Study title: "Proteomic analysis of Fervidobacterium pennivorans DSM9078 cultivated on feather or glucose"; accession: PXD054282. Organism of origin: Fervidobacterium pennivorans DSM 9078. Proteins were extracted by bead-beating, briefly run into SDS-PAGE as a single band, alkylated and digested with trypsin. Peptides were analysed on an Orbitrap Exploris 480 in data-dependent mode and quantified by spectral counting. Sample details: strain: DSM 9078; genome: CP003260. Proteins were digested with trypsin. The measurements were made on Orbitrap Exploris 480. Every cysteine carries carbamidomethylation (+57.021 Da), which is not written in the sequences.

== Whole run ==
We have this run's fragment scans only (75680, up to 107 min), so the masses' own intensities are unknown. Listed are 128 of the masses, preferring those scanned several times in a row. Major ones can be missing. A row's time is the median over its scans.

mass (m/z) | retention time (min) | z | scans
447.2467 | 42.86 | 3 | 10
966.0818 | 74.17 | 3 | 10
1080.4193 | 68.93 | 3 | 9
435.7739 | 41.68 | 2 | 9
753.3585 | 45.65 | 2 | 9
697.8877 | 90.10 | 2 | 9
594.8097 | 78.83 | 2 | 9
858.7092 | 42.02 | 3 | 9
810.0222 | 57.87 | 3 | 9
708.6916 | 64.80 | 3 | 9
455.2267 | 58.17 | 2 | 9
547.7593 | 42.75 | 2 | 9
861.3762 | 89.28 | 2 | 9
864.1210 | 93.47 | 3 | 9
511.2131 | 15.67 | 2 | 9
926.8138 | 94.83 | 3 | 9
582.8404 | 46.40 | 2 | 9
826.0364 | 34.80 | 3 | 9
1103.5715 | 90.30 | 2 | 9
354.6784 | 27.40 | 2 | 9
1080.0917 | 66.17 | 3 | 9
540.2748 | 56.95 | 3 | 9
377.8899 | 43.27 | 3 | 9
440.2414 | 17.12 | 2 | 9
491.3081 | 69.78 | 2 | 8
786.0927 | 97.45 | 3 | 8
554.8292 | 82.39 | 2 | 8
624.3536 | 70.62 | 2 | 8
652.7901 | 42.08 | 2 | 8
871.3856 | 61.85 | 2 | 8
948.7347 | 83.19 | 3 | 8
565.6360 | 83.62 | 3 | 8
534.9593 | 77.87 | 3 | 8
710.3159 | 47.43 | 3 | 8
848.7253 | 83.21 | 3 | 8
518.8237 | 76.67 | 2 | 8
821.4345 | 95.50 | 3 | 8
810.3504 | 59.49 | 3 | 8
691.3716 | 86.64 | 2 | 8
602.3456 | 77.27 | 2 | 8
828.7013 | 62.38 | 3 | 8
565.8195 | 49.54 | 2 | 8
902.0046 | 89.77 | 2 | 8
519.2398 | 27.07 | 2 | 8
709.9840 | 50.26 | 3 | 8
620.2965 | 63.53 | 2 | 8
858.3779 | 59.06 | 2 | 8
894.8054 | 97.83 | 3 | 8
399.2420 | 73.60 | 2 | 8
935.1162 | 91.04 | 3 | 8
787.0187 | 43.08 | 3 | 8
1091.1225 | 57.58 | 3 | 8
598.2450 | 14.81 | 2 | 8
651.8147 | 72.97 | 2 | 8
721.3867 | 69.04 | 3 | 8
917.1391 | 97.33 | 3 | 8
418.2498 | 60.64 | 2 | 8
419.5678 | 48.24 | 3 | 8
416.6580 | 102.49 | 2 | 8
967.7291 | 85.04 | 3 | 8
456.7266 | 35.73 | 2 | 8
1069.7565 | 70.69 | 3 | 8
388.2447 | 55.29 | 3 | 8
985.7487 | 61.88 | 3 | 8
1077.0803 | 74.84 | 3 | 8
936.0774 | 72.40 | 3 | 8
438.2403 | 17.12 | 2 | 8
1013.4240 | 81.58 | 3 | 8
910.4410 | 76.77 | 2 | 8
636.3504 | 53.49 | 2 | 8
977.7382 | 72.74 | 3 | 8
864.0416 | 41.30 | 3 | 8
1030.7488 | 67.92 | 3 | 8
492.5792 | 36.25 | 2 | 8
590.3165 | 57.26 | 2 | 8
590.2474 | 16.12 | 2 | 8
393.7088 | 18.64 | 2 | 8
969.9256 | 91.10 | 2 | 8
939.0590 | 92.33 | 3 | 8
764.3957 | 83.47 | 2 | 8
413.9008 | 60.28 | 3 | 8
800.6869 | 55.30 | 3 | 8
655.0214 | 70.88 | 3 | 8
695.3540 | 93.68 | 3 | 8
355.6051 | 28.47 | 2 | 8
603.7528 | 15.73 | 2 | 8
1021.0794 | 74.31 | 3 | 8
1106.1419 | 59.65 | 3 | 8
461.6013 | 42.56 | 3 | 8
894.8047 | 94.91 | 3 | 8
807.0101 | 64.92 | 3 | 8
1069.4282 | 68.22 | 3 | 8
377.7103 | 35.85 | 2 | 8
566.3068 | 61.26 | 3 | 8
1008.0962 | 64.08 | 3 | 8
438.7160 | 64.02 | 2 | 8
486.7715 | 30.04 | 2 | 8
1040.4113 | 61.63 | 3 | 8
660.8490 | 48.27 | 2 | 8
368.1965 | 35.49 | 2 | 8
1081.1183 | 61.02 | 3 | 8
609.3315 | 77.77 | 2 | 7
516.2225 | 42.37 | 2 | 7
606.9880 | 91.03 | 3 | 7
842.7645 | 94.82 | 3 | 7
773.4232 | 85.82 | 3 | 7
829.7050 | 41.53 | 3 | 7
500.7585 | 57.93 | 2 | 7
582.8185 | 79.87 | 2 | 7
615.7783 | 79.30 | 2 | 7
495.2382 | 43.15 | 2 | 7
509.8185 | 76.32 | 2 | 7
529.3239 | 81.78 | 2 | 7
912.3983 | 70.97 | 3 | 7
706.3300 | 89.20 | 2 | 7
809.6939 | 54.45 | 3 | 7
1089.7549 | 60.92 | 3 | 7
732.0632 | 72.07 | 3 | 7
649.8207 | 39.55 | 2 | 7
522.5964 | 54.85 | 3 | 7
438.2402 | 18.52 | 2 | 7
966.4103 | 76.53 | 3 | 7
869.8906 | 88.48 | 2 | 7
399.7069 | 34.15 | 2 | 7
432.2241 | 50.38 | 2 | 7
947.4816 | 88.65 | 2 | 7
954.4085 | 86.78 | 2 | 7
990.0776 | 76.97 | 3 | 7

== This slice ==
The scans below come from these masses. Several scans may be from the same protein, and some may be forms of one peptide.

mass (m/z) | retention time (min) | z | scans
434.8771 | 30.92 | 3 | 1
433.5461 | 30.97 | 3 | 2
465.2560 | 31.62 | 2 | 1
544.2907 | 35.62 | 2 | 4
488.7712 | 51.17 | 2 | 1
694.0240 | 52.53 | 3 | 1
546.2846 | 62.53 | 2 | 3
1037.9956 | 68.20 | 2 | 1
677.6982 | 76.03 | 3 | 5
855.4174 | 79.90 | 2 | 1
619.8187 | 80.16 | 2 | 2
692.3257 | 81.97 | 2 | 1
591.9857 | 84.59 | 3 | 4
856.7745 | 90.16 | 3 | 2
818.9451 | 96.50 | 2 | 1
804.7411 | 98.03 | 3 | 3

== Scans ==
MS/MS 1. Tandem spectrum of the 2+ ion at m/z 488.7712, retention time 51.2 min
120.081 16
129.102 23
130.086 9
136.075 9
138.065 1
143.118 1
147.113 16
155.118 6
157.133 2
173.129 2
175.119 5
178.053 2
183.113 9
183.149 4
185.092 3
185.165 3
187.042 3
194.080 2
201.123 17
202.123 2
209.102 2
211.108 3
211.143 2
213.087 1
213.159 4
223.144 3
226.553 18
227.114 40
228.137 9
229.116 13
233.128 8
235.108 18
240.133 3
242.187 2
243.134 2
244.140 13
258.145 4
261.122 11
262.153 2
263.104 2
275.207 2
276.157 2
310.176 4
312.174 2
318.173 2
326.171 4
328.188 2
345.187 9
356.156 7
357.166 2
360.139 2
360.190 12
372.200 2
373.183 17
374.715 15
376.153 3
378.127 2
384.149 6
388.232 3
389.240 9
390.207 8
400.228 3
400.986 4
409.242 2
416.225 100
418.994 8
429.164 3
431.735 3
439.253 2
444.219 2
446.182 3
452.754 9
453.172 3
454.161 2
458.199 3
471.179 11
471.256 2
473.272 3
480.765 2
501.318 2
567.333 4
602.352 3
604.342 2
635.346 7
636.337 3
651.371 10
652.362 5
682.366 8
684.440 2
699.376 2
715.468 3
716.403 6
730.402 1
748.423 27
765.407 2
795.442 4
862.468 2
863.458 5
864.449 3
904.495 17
Candidates:
#1 IDPYVLEK [99%]
Protein: 2-oxoacid:ferredoxin oxidoreductase, alpha subunit (Ferpe_0349, H9UAE7)
Assignments:
147.113 → y1
276.157 → y2
389.240 → y3
651.371 → y5
748.423 → y6
374.715 → y6^2
863.458 → y7
229.116 → b2
326.171 → b3
129.102 → y1-H2O
130.086 → y1-NH3
258.145 → y2-H2O
211.108 → b2-H2O
201.123 → a2
360.190 → int PYV
473.272 → int PYVL
136.075 → immonium Y

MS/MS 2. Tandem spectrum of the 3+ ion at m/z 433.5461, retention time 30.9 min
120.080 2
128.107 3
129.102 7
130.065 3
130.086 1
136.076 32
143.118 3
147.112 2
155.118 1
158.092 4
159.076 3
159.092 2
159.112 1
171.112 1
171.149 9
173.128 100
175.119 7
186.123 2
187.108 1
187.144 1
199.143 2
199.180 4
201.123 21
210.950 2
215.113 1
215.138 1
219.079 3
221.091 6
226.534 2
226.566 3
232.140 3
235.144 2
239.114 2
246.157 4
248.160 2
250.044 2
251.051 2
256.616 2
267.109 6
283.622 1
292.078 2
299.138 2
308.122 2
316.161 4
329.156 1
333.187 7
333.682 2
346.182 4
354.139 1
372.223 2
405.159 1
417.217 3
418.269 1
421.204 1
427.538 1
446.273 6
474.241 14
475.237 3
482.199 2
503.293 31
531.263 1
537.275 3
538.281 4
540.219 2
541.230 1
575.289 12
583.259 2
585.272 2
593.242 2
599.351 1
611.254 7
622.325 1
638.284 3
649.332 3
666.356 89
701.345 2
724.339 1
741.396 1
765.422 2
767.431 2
Candidates:
#1 HESWALTGANGR [90%]
Protein: 2-oxoacid:ferredoxin oxidoreductase, alpha subunit (Ferpe_0349, H9UAE7)
Assignments:
175.119 → y1
232.140 → y2
346.182 → y3
417.217 → y4
474.241 → y5
575.289 → y6
267.109 → b2
354.139 → b3
540.219 → b4
611.254 → b5
724.339 → b6
158.092 → y1-NH3
215.113 → y2-NH3
329.156 → y3-NH3
741.396 → y8-H2O
593.242 → b5-H2O
239.114 → a2
583.259 → a5
427.538 → parent-H2O^3
159.092 → immonium W

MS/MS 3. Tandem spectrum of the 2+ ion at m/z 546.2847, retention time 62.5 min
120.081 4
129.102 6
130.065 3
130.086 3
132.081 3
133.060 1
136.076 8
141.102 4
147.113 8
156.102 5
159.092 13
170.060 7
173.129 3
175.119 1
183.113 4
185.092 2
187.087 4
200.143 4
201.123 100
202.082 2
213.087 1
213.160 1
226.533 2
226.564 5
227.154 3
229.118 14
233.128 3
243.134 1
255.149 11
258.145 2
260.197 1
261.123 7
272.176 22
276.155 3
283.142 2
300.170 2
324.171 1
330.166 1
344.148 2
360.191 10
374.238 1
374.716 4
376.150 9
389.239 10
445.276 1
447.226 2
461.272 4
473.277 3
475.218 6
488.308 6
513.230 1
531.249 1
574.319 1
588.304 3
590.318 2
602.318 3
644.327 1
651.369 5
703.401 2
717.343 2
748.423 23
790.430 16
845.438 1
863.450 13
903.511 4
Against scan 1, this peptide measures about 115.03 Da heavier. The peaks in common include that scan's y1, y2, y3, y5, y6, y6^2 and y7. Shifted by that mass: scan 1's b2 to 344.148 (b3 here).
Candidates:
#1 DIDPYVLEK [99%]
Protein: 2-oxoacid:ferredoxin oxidoreductase, alpha subunit (Ferpe_0349, H9UAE7)
Assignments:
147.113 → y1
276.155 → y2
389.239 → y3
488.308 → y4
651.369 → y5
748.423 → y6
374.716 → y6^2
863.450 → y7
229.118 → b2
344.148 → b3
129.102 → y1-H2O
130.086 → y1-NH3
258.145 → y2-H2O
845.438 → y7-H2O
201.123 → a2
185.092 → int DP-CO
213.087 → int DP
213.160 → int VL
233.128 → int PY-CO
243.134 → int LE
261.123 → int PY
360.191 → int PYV
376.150 → int DPY
473.277 → int PYVL
475.218 → int DPYV
602.318 → int PYVLE
136.076 → immonium Y

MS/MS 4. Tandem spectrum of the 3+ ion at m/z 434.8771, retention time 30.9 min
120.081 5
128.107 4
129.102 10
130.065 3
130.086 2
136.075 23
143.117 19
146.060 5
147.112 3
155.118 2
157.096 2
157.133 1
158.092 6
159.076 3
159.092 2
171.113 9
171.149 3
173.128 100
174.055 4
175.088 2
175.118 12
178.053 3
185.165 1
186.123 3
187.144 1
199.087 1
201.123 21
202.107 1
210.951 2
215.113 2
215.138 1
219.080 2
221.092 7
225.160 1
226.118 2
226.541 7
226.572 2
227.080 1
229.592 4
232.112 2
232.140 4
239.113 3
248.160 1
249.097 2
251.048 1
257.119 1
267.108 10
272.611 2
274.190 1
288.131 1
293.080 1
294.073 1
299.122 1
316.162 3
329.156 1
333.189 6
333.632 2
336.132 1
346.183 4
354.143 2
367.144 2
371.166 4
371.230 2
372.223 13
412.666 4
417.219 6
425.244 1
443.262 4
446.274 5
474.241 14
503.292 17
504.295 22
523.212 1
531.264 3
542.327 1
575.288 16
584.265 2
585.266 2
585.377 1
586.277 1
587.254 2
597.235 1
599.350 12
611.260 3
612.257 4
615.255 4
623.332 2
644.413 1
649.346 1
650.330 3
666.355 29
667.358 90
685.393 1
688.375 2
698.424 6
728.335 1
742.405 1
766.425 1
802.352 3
Compared with scan 2, this peptide measures about 3.99 Da heavier. Shared peaks include that scan's b2, b3, y1, y2, y3, y4, y5 and y6. Shifted by that mass: that scan's b5 to 615.255, b6 to 728.335.
Candidates:
#1 HESW[Trp->Kynurenin]ALTGANGR [90%]
Protein: 2-oxoacid:ferredoxin oxidoreductase, alpha subunit (Ferpe_0349, H9UAE7)
Assignments:
175.118 → y1
232.140 → y2
346.183 → y3
417.219 → y4
474.241 → y5
575.288 → y6
688.375 → y7
267.108 → b2
354.143 → b3
272.611 → b4^2
615.255 → b5
728.335 → b6
158.092 → y1-NH3
215.113 → y2-NH3
329.156 → y3-NH3
249.097 → b2-H2O
336.132 → b3-H2O
597.235 → b5-H2O
299.122 → b5-H2O^2
239.113 → a2
587.254 → a5
159.092 → immonium W

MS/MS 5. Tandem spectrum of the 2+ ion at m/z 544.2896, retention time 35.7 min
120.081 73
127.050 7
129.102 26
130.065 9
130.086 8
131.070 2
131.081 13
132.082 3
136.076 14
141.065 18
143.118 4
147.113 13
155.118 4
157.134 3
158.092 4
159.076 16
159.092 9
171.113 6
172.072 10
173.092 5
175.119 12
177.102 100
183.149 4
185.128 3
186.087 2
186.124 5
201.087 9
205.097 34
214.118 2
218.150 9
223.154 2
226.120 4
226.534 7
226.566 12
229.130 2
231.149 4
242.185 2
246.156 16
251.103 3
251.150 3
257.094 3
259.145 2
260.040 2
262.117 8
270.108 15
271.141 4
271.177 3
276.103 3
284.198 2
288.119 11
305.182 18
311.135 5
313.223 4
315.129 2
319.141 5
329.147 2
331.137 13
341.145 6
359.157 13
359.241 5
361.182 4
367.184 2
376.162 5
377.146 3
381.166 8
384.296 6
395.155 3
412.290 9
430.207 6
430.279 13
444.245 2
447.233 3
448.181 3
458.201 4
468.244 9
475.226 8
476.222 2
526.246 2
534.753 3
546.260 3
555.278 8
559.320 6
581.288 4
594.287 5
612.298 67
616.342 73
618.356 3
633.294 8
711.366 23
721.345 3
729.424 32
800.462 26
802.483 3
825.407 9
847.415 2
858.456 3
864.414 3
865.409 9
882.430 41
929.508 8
Candidates:
#1 GTEAIGEAAIR [99%]
Protein: 2-oxoacid:ferredoxin oxidoreductase, alpha subunit (Ferpe_0349, H9UAE7)
Assignments:
175.119 → y1
359.241 → y3
430.279 → y4
559.320 → y5
616.342 → y6
729.424 → y7
800.462 → y8
929.508 → y9
159.076 → b2
288.119 → b3
359.157 → b4
158.092 → y1-NH3
271.177 → y2-NH3
141.065 → b2-H2O
270.108 → b3-H2O
341.145 → b4-H2O
131.081 → a2
329.147 → int GEAA

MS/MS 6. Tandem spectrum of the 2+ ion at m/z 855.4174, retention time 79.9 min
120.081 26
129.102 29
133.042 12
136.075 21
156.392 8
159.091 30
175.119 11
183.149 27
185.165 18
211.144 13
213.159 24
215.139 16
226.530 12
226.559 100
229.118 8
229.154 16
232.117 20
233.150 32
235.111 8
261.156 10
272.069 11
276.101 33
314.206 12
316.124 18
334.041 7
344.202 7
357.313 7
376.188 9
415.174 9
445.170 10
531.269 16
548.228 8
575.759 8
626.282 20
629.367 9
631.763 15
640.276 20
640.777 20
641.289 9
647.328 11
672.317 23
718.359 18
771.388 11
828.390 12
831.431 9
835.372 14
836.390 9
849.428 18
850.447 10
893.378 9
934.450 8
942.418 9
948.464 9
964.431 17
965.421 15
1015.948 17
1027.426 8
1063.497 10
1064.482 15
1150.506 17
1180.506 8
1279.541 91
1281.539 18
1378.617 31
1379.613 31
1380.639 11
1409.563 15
Candidates:
#1 WEEYKLDDAEVVIT [99%]
Protein: 2-oxoacid:ferredoxin oxidoreductase, alpha subunit (Ferpe_0349, H9UAE7)
Assignments:
233.150 → y2
316.124 → b2
445.170 → b3
849.428 → b6
964.431 → b7
1150.506 → b9
575.759 → b9^2
1279.541 → b10
640.276 → b10^2
1378.617 → b11
215.139 → y2-H2O
314.206 → y3-H2O
631.763 → b10-NH3^2
136.075 → immonium Y
159.091 → immonium W
640.777 → b10^2 isotope
1379.613 → b11 isotope

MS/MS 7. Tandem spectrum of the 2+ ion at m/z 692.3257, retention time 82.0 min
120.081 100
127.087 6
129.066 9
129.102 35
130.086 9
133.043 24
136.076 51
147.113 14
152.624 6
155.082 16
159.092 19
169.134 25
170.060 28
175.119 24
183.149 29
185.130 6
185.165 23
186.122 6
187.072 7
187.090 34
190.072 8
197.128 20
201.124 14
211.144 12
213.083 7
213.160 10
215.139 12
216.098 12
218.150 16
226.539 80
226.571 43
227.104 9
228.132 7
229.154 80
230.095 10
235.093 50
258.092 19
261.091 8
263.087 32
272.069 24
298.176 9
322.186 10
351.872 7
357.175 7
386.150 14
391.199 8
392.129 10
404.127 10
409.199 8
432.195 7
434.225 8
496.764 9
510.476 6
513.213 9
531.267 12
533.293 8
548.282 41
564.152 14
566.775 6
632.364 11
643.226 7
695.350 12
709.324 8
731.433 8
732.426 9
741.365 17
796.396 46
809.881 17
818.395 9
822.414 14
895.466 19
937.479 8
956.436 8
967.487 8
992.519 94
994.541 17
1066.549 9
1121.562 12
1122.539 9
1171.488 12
Candidates:
#1 MMEPVTFPEFR [99%]
Protein: 2-oxoacid:ferredoxin oxidoreductase, alpha subunit (Ferpe_0349, H9UAE7)
Assignments:
175.119 → y1
322.186 → y2
548.282 → y4
695.350 → y5
796.396 → y6
895.466 → y7
992.519 → y8
496.764 → y8^2
1121.562 → y9
263.087 → b2
392.129 → b3
235.093 → a2
298.176 → int PVT
120.081 → immonium F

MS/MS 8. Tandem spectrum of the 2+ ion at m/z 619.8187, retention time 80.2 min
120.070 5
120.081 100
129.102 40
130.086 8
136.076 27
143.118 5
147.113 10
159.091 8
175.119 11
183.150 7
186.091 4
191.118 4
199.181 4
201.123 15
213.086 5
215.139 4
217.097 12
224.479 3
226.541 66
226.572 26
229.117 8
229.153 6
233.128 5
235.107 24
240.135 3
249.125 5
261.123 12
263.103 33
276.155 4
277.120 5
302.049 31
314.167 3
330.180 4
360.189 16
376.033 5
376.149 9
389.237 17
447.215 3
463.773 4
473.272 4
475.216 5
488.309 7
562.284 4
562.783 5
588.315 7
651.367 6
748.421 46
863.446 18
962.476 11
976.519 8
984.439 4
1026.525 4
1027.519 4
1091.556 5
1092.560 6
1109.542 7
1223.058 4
Compared with scan 3, this peptide measures about 147.07 Da heavier. Recurring here: scan 3's y1, y2, y3, y4, y5, y6 and y7.
Candidates:
#1 FDIDPYVLEK [99%]
Protein: 2-oxoacid:ferredoxin oxidoreductase, alpha subunit (Ferpe_0349, H9UAE7)
Assignments:
147.113 → y1
276.155 → y2
389.237 → y3
488.309 → y4
651.367 → y5
748.421 → y6
863.446 → y7
976.519 → y8
1091.556 → y9
263.103 → b2
129.102 → y1-H2O
130.086 → y1-NH3
235.107 → a2
201.123 → int DI-CO
213.086 → int DP
229.117 → int DI
233.128 → int PY-CO
261.123 → int PY
360.189 → int PYV
376.149 → int DPY
473.272 → int PYVL
475.216 → int DPYV
120.081 → immonium F
136.076 → immonium Y
1092.560 → y9 isotope

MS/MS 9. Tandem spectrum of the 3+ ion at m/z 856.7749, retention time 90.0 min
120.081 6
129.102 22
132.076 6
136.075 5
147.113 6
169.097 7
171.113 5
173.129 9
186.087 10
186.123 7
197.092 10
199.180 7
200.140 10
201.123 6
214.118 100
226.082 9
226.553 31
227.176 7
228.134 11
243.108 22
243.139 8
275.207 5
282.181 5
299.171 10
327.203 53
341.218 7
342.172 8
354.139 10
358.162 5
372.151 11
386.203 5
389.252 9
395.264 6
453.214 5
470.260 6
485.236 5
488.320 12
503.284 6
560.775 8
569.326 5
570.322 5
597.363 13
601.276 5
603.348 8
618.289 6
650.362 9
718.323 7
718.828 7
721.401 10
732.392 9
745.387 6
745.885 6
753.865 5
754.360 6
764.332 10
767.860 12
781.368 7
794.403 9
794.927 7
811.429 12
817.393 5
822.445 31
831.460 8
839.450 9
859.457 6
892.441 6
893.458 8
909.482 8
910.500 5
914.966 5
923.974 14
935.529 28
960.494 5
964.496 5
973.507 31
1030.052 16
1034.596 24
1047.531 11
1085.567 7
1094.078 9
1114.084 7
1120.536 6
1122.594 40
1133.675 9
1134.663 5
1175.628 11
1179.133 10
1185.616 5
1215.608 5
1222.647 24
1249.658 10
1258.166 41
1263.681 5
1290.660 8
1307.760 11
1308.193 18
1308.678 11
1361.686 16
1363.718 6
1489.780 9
Candidates:
#1 RWEEYKLDDAEVVITAFGTVAR [99%]
Protein: 2-oxoacid:ferredoxin oxidoreductase, alpha subunit (Ferpe_0349, H9UAE7)
Assignments:
503.284 → y5
650.362 → y6
721.401 → y7
822.445 → y8
935.529 → y9
1034.596 → y10
1133.675 → y11
601.276 → b4
764.332 → b5
892.441 → b6
1120.536 → b8
560.775 → b8^2
618.289 → b9^2
718.323 → b11^2
767.860 → b12^2
817.393 → b13^2
120.081 → immonium F
136.075 → immonium Y
718.828 → b11^2 isotope

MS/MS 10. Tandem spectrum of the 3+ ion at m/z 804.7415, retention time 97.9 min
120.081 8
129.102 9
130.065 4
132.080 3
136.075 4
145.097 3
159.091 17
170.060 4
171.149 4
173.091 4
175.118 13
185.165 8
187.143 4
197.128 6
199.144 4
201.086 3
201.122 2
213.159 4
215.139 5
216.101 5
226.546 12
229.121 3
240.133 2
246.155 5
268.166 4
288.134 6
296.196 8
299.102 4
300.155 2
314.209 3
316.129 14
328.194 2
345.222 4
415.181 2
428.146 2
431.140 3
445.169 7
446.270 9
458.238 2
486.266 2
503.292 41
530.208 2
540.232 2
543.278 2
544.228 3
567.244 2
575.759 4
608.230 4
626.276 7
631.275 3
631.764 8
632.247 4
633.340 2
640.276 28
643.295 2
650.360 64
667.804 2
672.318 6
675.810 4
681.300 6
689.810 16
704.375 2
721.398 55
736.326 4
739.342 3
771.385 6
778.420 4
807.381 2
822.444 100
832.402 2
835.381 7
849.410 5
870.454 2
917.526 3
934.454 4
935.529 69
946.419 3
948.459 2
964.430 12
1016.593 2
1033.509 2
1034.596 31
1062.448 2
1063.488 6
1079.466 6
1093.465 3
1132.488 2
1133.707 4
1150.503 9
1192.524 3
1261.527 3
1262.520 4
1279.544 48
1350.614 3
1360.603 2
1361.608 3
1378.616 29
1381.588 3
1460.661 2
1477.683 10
Relative to scan 9, this peptide measures about 156.10 Da lighter. Shared peaks include scan 9's y5, y6, y7, y8, y9 and y10. Moved by the same mass, divided by the ion's charge: scan 9's b4 to 445.169 (b3 here), b5 to 608.230 (b4 here), b6 to 736.326 (b5 here), b8 to 964.430 (b7 here), b9^2 to 540.232 (b8^2 here).
Candidates:
#1 WEEYKLDDAEVVITAFGTVAR [99%]
Protein: 2-oxoacid:ferredoxin oxidoreductase, alpha subunit (Ferpe_0349, H9UAE7)
Assignments:
175.118 → y1
246.155 → y2
345.222 → y3
446.270 → y4
503.292 → y5
650.360 → y6
721.398 → y7
822.444 → y8
935.529 → y9
1034.596 → y10
316.129 → b2
445.169 → b3
608.230 → b4
736.326 → b5
849.410 → b6
964.430 → b7
1079.466 → b8
540.232 → b8^2
1150.503 → b9
575.759 → b9^2
1279.544 → b10
640.276 → b10^2
1378.616 → b11
689.810 → b11^2
1477.683 → b12
739.342 → b12^2
328.194 → y3-NH3
486.266 → y5-NH3
633.340 → y6-NH3
704.375 → y7-NH3
917.526 → y9-H2O
1016.593 → y10-H2O
946.419 → b7-H2O
1062.448 → b8-NH3
1132.488 → b9-H2O
567.244 → b9-NH3^2
1261.527 → b10-H2O
1262.520 → b10-NH3
631.275 → b10-H2O^2
631.764 → b10-NH3^2
1360.603 → b11-H2O
681.300 → b11-NH3^2
1460.661 → b12-NH3
288.134 → a2
1350.614 → a11
145.097 → int TA-CO
171.149 → int VV-CO
173.091 → int TA
185.165 → int VI-CO
187.143 → int IT-CO
197.128 → int IT-H2O
199.144 → int VV
201.086 → int AE
201.122 → int TV
213.159 → int VI
215.139 → int IT
296.196 → int VIT-H2O
300.155 → int AEV
314.209 → int VIT
415.181 → int LDDA
431.140 → int DDAE
120.081 → immonium F
136.075 → immonium Y
159.091 → immonium W
1361.608 → b11-H2O isotope

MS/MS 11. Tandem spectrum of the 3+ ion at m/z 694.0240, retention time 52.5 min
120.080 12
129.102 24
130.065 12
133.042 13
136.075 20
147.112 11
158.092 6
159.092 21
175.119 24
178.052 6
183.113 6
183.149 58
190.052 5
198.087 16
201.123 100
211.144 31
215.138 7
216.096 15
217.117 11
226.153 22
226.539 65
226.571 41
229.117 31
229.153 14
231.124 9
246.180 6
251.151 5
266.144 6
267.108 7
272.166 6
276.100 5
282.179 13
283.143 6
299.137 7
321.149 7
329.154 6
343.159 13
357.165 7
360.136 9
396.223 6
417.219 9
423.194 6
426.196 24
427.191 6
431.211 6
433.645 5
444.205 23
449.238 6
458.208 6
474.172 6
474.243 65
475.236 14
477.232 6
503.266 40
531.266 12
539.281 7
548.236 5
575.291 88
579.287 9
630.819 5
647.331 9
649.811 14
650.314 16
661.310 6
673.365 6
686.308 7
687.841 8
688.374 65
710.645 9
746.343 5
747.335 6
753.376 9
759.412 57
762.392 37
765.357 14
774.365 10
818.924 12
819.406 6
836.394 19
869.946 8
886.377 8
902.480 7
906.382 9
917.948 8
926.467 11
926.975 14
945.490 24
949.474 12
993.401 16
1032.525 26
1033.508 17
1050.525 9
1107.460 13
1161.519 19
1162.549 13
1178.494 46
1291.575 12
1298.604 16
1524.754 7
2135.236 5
Against scan 2, this peptide measures about 781.43 Da heavier. Recurring here: scan 2's y1, y4, y5 and y6.
Candidates:
#1 DLNTLPKHESWALTGANGR [99%]
Protein: 2-oxoacid:ferredoxin oxidoreductase, alpha subunit (Ferpe_0349, H9UAE7)
Assignments:
175.119 → y1
417.219 → y4
474.243 → y5
575.291 → y6
688.374 → y7
759.412 → y8
945.490 → y9
1032.525 → y10
1298.604 → y12
649.811 → y12^2
762.392 → y14^2
818.924 → y15^2
926.467 → y17^2
229.117 → b2
343.159 → b3
444.205 → b4
158.092 → y1-NH3
329.154 → y3-NH3
753.376 → y14-H2O^2
917.948 → y17-NH3^2
426.196 → b4-H2O
539.281 → b5-H2O
902.480 → b8-NH3
687.841 → b12-H2O^2
201.123 → a2
183.149 → int LP-CO
198.087 → int NT-H2O
211.144 → int LP
215.138 → int TL
216.096 → int NT
226.153 → int PK
267.108 → int HE
579.287 → int PKHES
159.092 → immonium W
650.314 → y12^2 isotope
926.975 → y17^2 isotope

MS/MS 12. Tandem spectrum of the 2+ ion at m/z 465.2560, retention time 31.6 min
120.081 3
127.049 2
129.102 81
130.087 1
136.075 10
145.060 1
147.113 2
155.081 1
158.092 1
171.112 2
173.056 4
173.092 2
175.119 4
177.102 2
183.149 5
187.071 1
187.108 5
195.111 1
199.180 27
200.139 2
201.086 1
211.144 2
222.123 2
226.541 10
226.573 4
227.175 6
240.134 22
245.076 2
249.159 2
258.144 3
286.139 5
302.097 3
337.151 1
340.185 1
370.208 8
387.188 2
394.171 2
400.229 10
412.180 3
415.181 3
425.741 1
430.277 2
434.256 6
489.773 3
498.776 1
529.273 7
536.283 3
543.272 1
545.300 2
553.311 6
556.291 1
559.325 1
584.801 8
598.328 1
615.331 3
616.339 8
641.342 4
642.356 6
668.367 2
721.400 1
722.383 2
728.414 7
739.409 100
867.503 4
Against scan 5, this peptide measures about 158.07 Da lighter. Shared peaks include that scan's y1, y4 and y6. Shifted by that mass: scan 5's b4 to 201.086 (b2 here).
Candidates:
#1 EAIGEAAIR [75%]
#2 another sequence or form [25%]
Protein: 2-oxoacid:ferredoxin oxidoreductase, alpha subunit (Ferpe_0349, H9UAE7), if the peptide is right
Assignments:
175.119 → y1
430.277 → y4
616.339 → y6
201.086 → b2
158.092 → y1-NH3
598.328 → y6-H2O
173.092 → a2

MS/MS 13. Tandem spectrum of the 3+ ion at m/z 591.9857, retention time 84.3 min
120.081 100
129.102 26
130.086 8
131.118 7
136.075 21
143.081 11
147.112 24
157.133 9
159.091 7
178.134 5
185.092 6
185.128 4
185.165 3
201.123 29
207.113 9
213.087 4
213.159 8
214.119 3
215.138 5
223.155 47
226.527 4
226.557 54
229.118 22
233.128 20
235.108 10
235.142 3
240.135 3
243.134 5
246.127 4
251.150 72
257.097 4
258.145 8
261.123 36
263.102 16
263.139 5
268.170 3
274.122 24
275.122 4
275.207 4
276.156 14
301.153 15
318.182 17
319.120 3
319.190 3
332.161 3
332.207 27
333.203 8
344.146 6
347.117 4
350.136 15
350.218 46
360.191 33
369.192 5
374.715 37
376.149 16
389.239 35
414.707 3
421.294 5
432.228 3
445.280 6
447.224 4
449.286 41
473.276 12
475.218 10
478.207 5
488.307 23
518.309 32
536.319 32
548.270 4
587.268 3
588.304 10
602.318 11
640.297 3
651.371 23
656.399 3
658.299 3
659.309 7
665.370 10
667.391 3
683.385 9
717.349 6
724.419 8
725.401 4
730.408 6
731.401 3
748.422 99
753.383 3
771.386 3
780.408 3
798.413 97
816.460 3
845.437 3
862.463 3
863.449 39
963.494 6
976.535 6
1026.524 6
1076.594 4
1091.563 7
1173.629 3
Against scan 8, the neutral mass is about 535.31 Da heavier. Recurring here: scan 8's y2, y3, y4, y5, y6, y7, y8 and y9. Shifted by that mass: scan 8's b2 to 798.413 (b7 here).
Candidates:
#1 HIVVSFDIDPYVLEK [99%]
Protein: 2-oxoacid:ferredoxin oxidoreductase, alpha subunit (Ferpe_0349, H9UAE7)
Assignments:
147.112 → y1
276.156 → y2
389.239 → y3
488.307 → y4
651.371 → y5
748.422 → y6
374.715 → y6^2
863.449 → y7
432.228 → y7^2
976.535 → y8
1091.563 → y9
251.150 → b2
350.218 → b3
449.286 → b4
536.319 → b5
683.385 → b6
798.413 → b7
1026.524 → b9
129.102 → y1-H2O
130.086 → y1-NH3
258.145 → y2-H2O
730.408 → y6-H2O
731.401 → y6-NH3
845.437 → y7-H2O
332.207 → b3-H2O
518.309 → b5-H2O
665.370 → b6-H2O
780.408 → b7-H2O
223.155 → a2
421.294 → a4
185.092 → int DP-CO
185.165 → int IV-CO
201.123 → int DI-CO
207.113 → int SF-CO
213.087 → int DP
213.159 → int IV
215.138 → int LE-CO
229.118 → int DI
233.128 → int PY-CO
235.108 → int SF
235.142 → int YV-CO
243.134 → int LE
261.123 → int PY
263.102 → int FD
263.139 → int YV
344.146 → int DID
350.136 → int SFD
360.191 → int PYV
376.149 → int DPY
473.276 → int PYVL
475.218 → int DPYV
602.318 → int PYVLE
120.081 → immonium F
136.075 → immonium Y

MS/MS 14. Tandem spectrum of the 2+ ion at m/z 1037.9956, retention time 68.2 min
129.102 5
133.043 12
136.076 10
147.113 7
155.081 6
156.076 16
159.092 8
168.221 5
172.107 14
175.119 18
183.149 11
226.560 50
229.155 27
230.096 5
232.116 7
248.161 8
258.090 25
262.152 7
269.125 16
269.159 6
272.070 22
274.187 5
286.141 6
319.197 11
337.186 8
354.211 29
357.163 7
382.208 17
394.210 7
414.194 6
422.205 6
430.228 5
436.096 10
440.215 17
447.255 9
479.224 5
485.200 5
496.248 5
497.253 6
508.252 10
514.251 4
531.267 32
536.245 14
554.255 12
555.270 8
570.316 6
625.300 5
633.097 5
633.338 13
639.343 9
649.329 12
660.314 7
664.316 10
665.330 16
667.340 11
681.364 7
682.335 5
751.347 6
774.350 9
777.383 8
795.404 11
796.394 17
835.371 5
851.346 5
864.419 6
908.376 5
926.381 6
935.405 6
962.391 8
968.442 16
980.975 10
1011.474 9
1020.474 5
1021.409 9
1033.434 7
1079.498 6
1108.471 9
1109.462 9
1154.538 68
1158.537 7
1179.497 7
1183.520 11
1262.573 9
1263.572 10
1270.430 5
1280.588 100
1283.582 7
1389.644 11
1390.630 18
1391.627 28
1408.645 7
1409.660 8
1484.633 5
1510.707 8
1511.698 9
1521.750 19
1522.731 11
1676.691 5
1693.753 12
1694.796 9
Candidates:
#1 GGPGLGDIQPSQGDYWQATK [99%]
Protein: 2-oxoacid:ferredoxin oxidoreductase, alpha subunit (Ferpe_0349, H9UAE7)
Assignments:
147.113 → y1
248.161 → y2
319.197 → y3
447.255 → y4
633.338 → y5
796.394 → y6
968.442 → y8
1183.520 → y10
1280.588 → y11
1408.645 → y12
1521.750 → y13
1693.753 → y15
980.975 → y18^2
269.125 → b4
382.208 → b5
554.255 → b7
667.340 → b8
795.404 → b9
129.102 → y1-H2O
430.228 → y4-NH3
1079.498 → y9-NH3
1263.572 → y11-NH3
1390.630 → y12-H2O
1391.627 → y12-NH3
536.245 → b7-H2O
649.329 → b8-H2O
777.383 → b9-H2O
1262.573 → b14-NH3
354.211 → a5
639.343 → a8
286.141 → int LGD
440.215 → int PGLGD
485.200 → int PSQGD
136.076 → immonium Y
159.092 → immonium W
1409.660 → y12 isotope

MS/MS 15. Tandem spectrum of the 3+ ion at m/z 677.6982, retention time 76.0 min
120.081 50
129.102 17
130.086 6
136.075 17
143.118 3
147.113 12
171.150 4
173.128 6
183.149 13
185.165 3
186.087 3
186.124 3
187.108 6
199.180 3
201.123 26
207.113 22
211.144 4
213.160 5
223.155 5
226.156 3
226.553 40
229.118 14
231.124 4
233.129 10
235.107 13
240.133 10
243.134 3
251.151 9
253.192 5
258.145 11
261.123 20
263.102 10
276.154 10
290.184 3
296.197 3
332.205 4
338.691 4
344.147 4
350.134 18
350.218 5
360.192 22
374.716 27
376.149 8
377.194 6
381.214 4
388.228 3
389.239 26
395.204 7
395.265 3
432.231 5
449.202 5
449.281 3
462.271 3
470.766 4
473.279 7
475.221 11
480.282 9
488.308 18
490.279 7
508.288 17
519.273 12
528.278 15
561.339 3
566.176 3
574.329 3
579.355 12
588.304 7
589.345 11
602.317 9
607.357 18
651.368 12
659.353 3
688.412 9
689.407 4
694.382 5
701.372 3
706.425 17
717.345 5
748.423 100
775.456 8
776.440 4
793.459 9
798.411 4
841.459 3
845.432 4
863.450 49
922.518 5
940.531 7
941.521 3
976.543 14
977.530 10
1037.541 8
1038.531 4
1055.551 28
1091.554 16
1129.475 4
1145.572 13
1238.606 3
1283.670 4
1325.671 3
Compared with scan 13, this peptide measures about 257.14 Da heavier. The peaks in common include scan 13's y4, y5, y6, y6^2, y7, y7^2, y8 and y9. Shifted by that mass: scan 13's b2 to 508.288 (b4 here), b3 to 607.357 (b5 here), b4 to 706.425 (b6 here), b5 to 793.459 (b7 here), b6 to 940.531 (b8 here).
Candidates:
#1 EKHIVVSFDIDPYVLEK [99%]
Protein: 2-oxoacid:ferredoxin oxidoreductase, alpha subunit (Ferpe_0349, H9UAE7)
Assignments:
147.113 → y1
276.154 → y2
389.239 → y3
488.308 → y4
651.368 → y5
748.423 → y6
374.716 → y6^2
863.450 → y7
432.231 → y7^2
976.543 → y8
1091.554 → y9
1325.671 → y11
258.145 → b2
395.204 → b3
508.288 → b4
607.357 → b5
706.425 → b6
793.459 → b7
940.531 → b8
470.766 → b8^2
1055.551 → b9
528.278 → b9^2
1283.670 → b11
129.102 → y1-H2O
130.086 → y1-NH3
845.432 → y7-H2O
240.133 → b2-H2O
377.194 → b3-H2O
490.279 → b4-H2O
589.345 → b5-H2O
688.412 → b6-H2O
388.228 → b7-H2O^2
922.518 → b8-H2O
1037.541 → b9-H2O
1038.531 → b9-NH3
519.273 → b9-H2O^2
185.165 → int IV-CO
187.108 → int VS
201.123 → int DI-CO
207.113 → int SF-CO
213.160 → int IV
223.155 → int HI-CO
229.118 → int DI
233.129 → int PY-CO
235.107 → int SF
243.134 → int LE
251.151 → int HI
261.123 → int PY
263.102 → int FD
344.147 → int DID
350.134 → int SFD
350.218 → int HIV
360.192 → int PYV
376.149 → int DPY
449.202 → int VSFD
473.279 → int PYVL
475.221 → int DPYV
602.317 → int PYVLE
120.081 → immonium F
136.075 → immonium Y

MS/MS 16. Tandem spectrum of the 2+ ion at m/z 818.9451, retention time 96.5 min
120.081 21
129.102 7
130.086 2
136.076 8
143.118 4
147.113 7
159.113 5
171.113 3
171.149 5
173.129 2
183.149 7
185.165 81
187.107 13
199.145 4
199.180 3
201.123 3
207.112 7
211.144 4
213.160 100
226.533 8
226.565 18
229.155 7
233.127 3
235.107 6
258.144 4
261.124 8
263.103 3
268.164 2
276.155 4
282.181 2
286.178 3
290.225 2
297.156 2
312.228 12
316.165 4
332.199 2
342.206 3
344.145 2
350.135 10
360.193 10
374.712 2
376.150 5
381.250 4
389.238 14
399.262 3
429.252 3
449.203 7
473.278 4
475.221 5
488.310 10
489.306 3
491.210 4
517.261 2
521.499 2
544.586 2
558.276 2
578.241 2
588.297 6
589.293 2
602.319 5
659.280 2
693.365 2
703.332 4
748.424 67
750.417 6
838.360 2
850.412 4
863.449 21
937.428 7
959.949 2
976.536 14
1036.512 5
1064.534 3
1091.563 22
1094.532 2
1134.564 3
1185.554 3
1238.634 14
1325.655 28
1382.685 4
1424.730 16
Relative to scan 13, the neutral mass is about 137.06 Da lighter. Shared peaks include scan 13's y1, y2, y3, y4, y6, y7, y8 and y9. Moved by the same mass: that scan's b3 to 213.160 (b2 here), b4 to 312.228 (b3 here), b5 to 399.262 (b4 here).
Candidates:
#1 IVVSFDIDPYVLEK [99%]
Protein: 2-oxoacid:ferredoxin oxidoreductase, alpha subunit (Ferpe_0349, H9UAE7)
Assignments:
147.113 → y1
276.155 → y2
389.238 → y3
488.310 → y4
748.424 → y6
863.449 → y7
976.536 → y8
1091.563 → y9
1238.634 → y10
1325.655 → y11
1424.730 → y12
213.160 → b2
312.228 → b3
399.262 → b4
129.102 → y1-H2O
130.086 → y1-NH3
258.144 → y2-H2O
381.250 → b4-H2O
185.165 → a2
159.113 → int VS-CO
171.149 → int VV-CO
187.107 → int VS
199.145 → int VV
207.112 → int SF-CO
233.127 → int PY-CO
235.107 → int SF
261.124 → int PY
263.103 → int FD
268.164 → int VVS-H2O
286.178 → int VVS
344.145 → int DID
350.135 → int SFD
360.193 → int PYV
376.150 → int DPY
449.203 → int VSFD
473.278 → int PYVL
475.221 → int DPYV
491.210 → int FDID
602.319 → int PYVLE
120.081 → immonium F
136.076 → immonium Y

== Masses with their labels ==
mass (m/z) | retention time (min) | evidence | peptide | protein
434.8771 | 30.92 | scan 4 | HESW[Trp->Kynurenin]ALTGANGR | 2-oxoacid:ferredoxin oxidoreductase, alpha subunit (H9UAE7)
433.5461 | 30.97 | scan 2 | HESWALTGANGR | 2-oxoacid:ferredoxin oxidoreductase, alpha subunit (H9UAE7)
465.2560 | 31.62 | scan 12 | EAIGEAAIR (uncertain) | 2-oxoacid:ferredoxin oxidoreductase, alpha subunit (H9UAE7), if the peptide is right
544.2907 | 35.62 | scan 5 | GTEAIGEAAIR | 2-oxoacid:ferredoxin oxidoreductase, alpha subunit (H9UAE7)
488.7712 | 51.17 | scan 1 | IDPYVLEK | 2-oxoacid:ferredoxin oxidoreductase, alpha subunit (H9UAE7)
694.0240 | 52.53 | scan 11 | DLNTLPKHESWALTGANGR | 2-oxoacid:ferredoxin oxidoreductase, alpha subunit (H9UAE7)
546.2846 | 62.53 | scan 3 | DIDPYVLEK | 2-oxoacid:ferredoxin oxidoreductase, alpha subunit (H9UAE7)
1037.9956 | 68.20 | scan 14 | GGPGLGDIQPSQGDYWQATK | 2-oxoacid:ferredoxin oxidoreductase, alpha subunit (H9UAE7)
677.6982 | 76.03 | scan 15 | EKHIVVSFDIDPYVLEK | 2-oxoacid:ferredoxin oxidoreductase, alpha subunit (H9UAE7)
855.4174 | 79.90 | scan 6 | WEEYKLDDAEVVIT | 2-oxoacid:ferredoxin oxidoreductase, alpha subunit (H9UAE7)
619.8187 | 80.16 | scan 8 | FDIDPYVLEK | 2-oxoacid:ferredoxin oxidoreductase, alpha subunit (H9UAE7)
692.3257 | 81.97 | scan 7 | MMEPVTFPEFR | 2-oxoacid:ferredoxin oxidoreductase, alpha subunit (H9UAE7)
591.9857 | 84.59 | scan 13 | HIVVSFDIDPYVLEK | 2-oxoacid:ferredoxin oxidoreductase, alpha subunit (H9UAE7)
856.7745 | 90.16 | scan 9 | RWEEYKLDDAEVVITAFGTVAR | 2-oxoacid:ferredoxin oxidoreductase, alpha subunit (H9UAE7)
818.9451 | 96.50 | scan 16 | IVVSFDIDPYVLEK | 2-oxoacid:ferredoxin oxidoreductase, alpha subunit (H9UAE7)
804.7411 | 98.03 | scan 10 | WEEYKLDDAEVVITAFGTVAR | 2-oxoacid:ferredoxin oxidoreductase, alpha subunit (H9UAE7)

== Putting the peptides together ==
- Scans 1, 2, 3, 4, 5, 6, 7, 8, 9, 10, 11, 13, 14, 15 and 16: 14 peptides of 2-oxoacid:ferredoxin oxidoreductase, alpha subunit (Ferpe_0349, H9UAE7). These scans cover residues 9-19, 108-127, 176-222 and 240-261 of its 353 residues. Scan 12 may belong here too.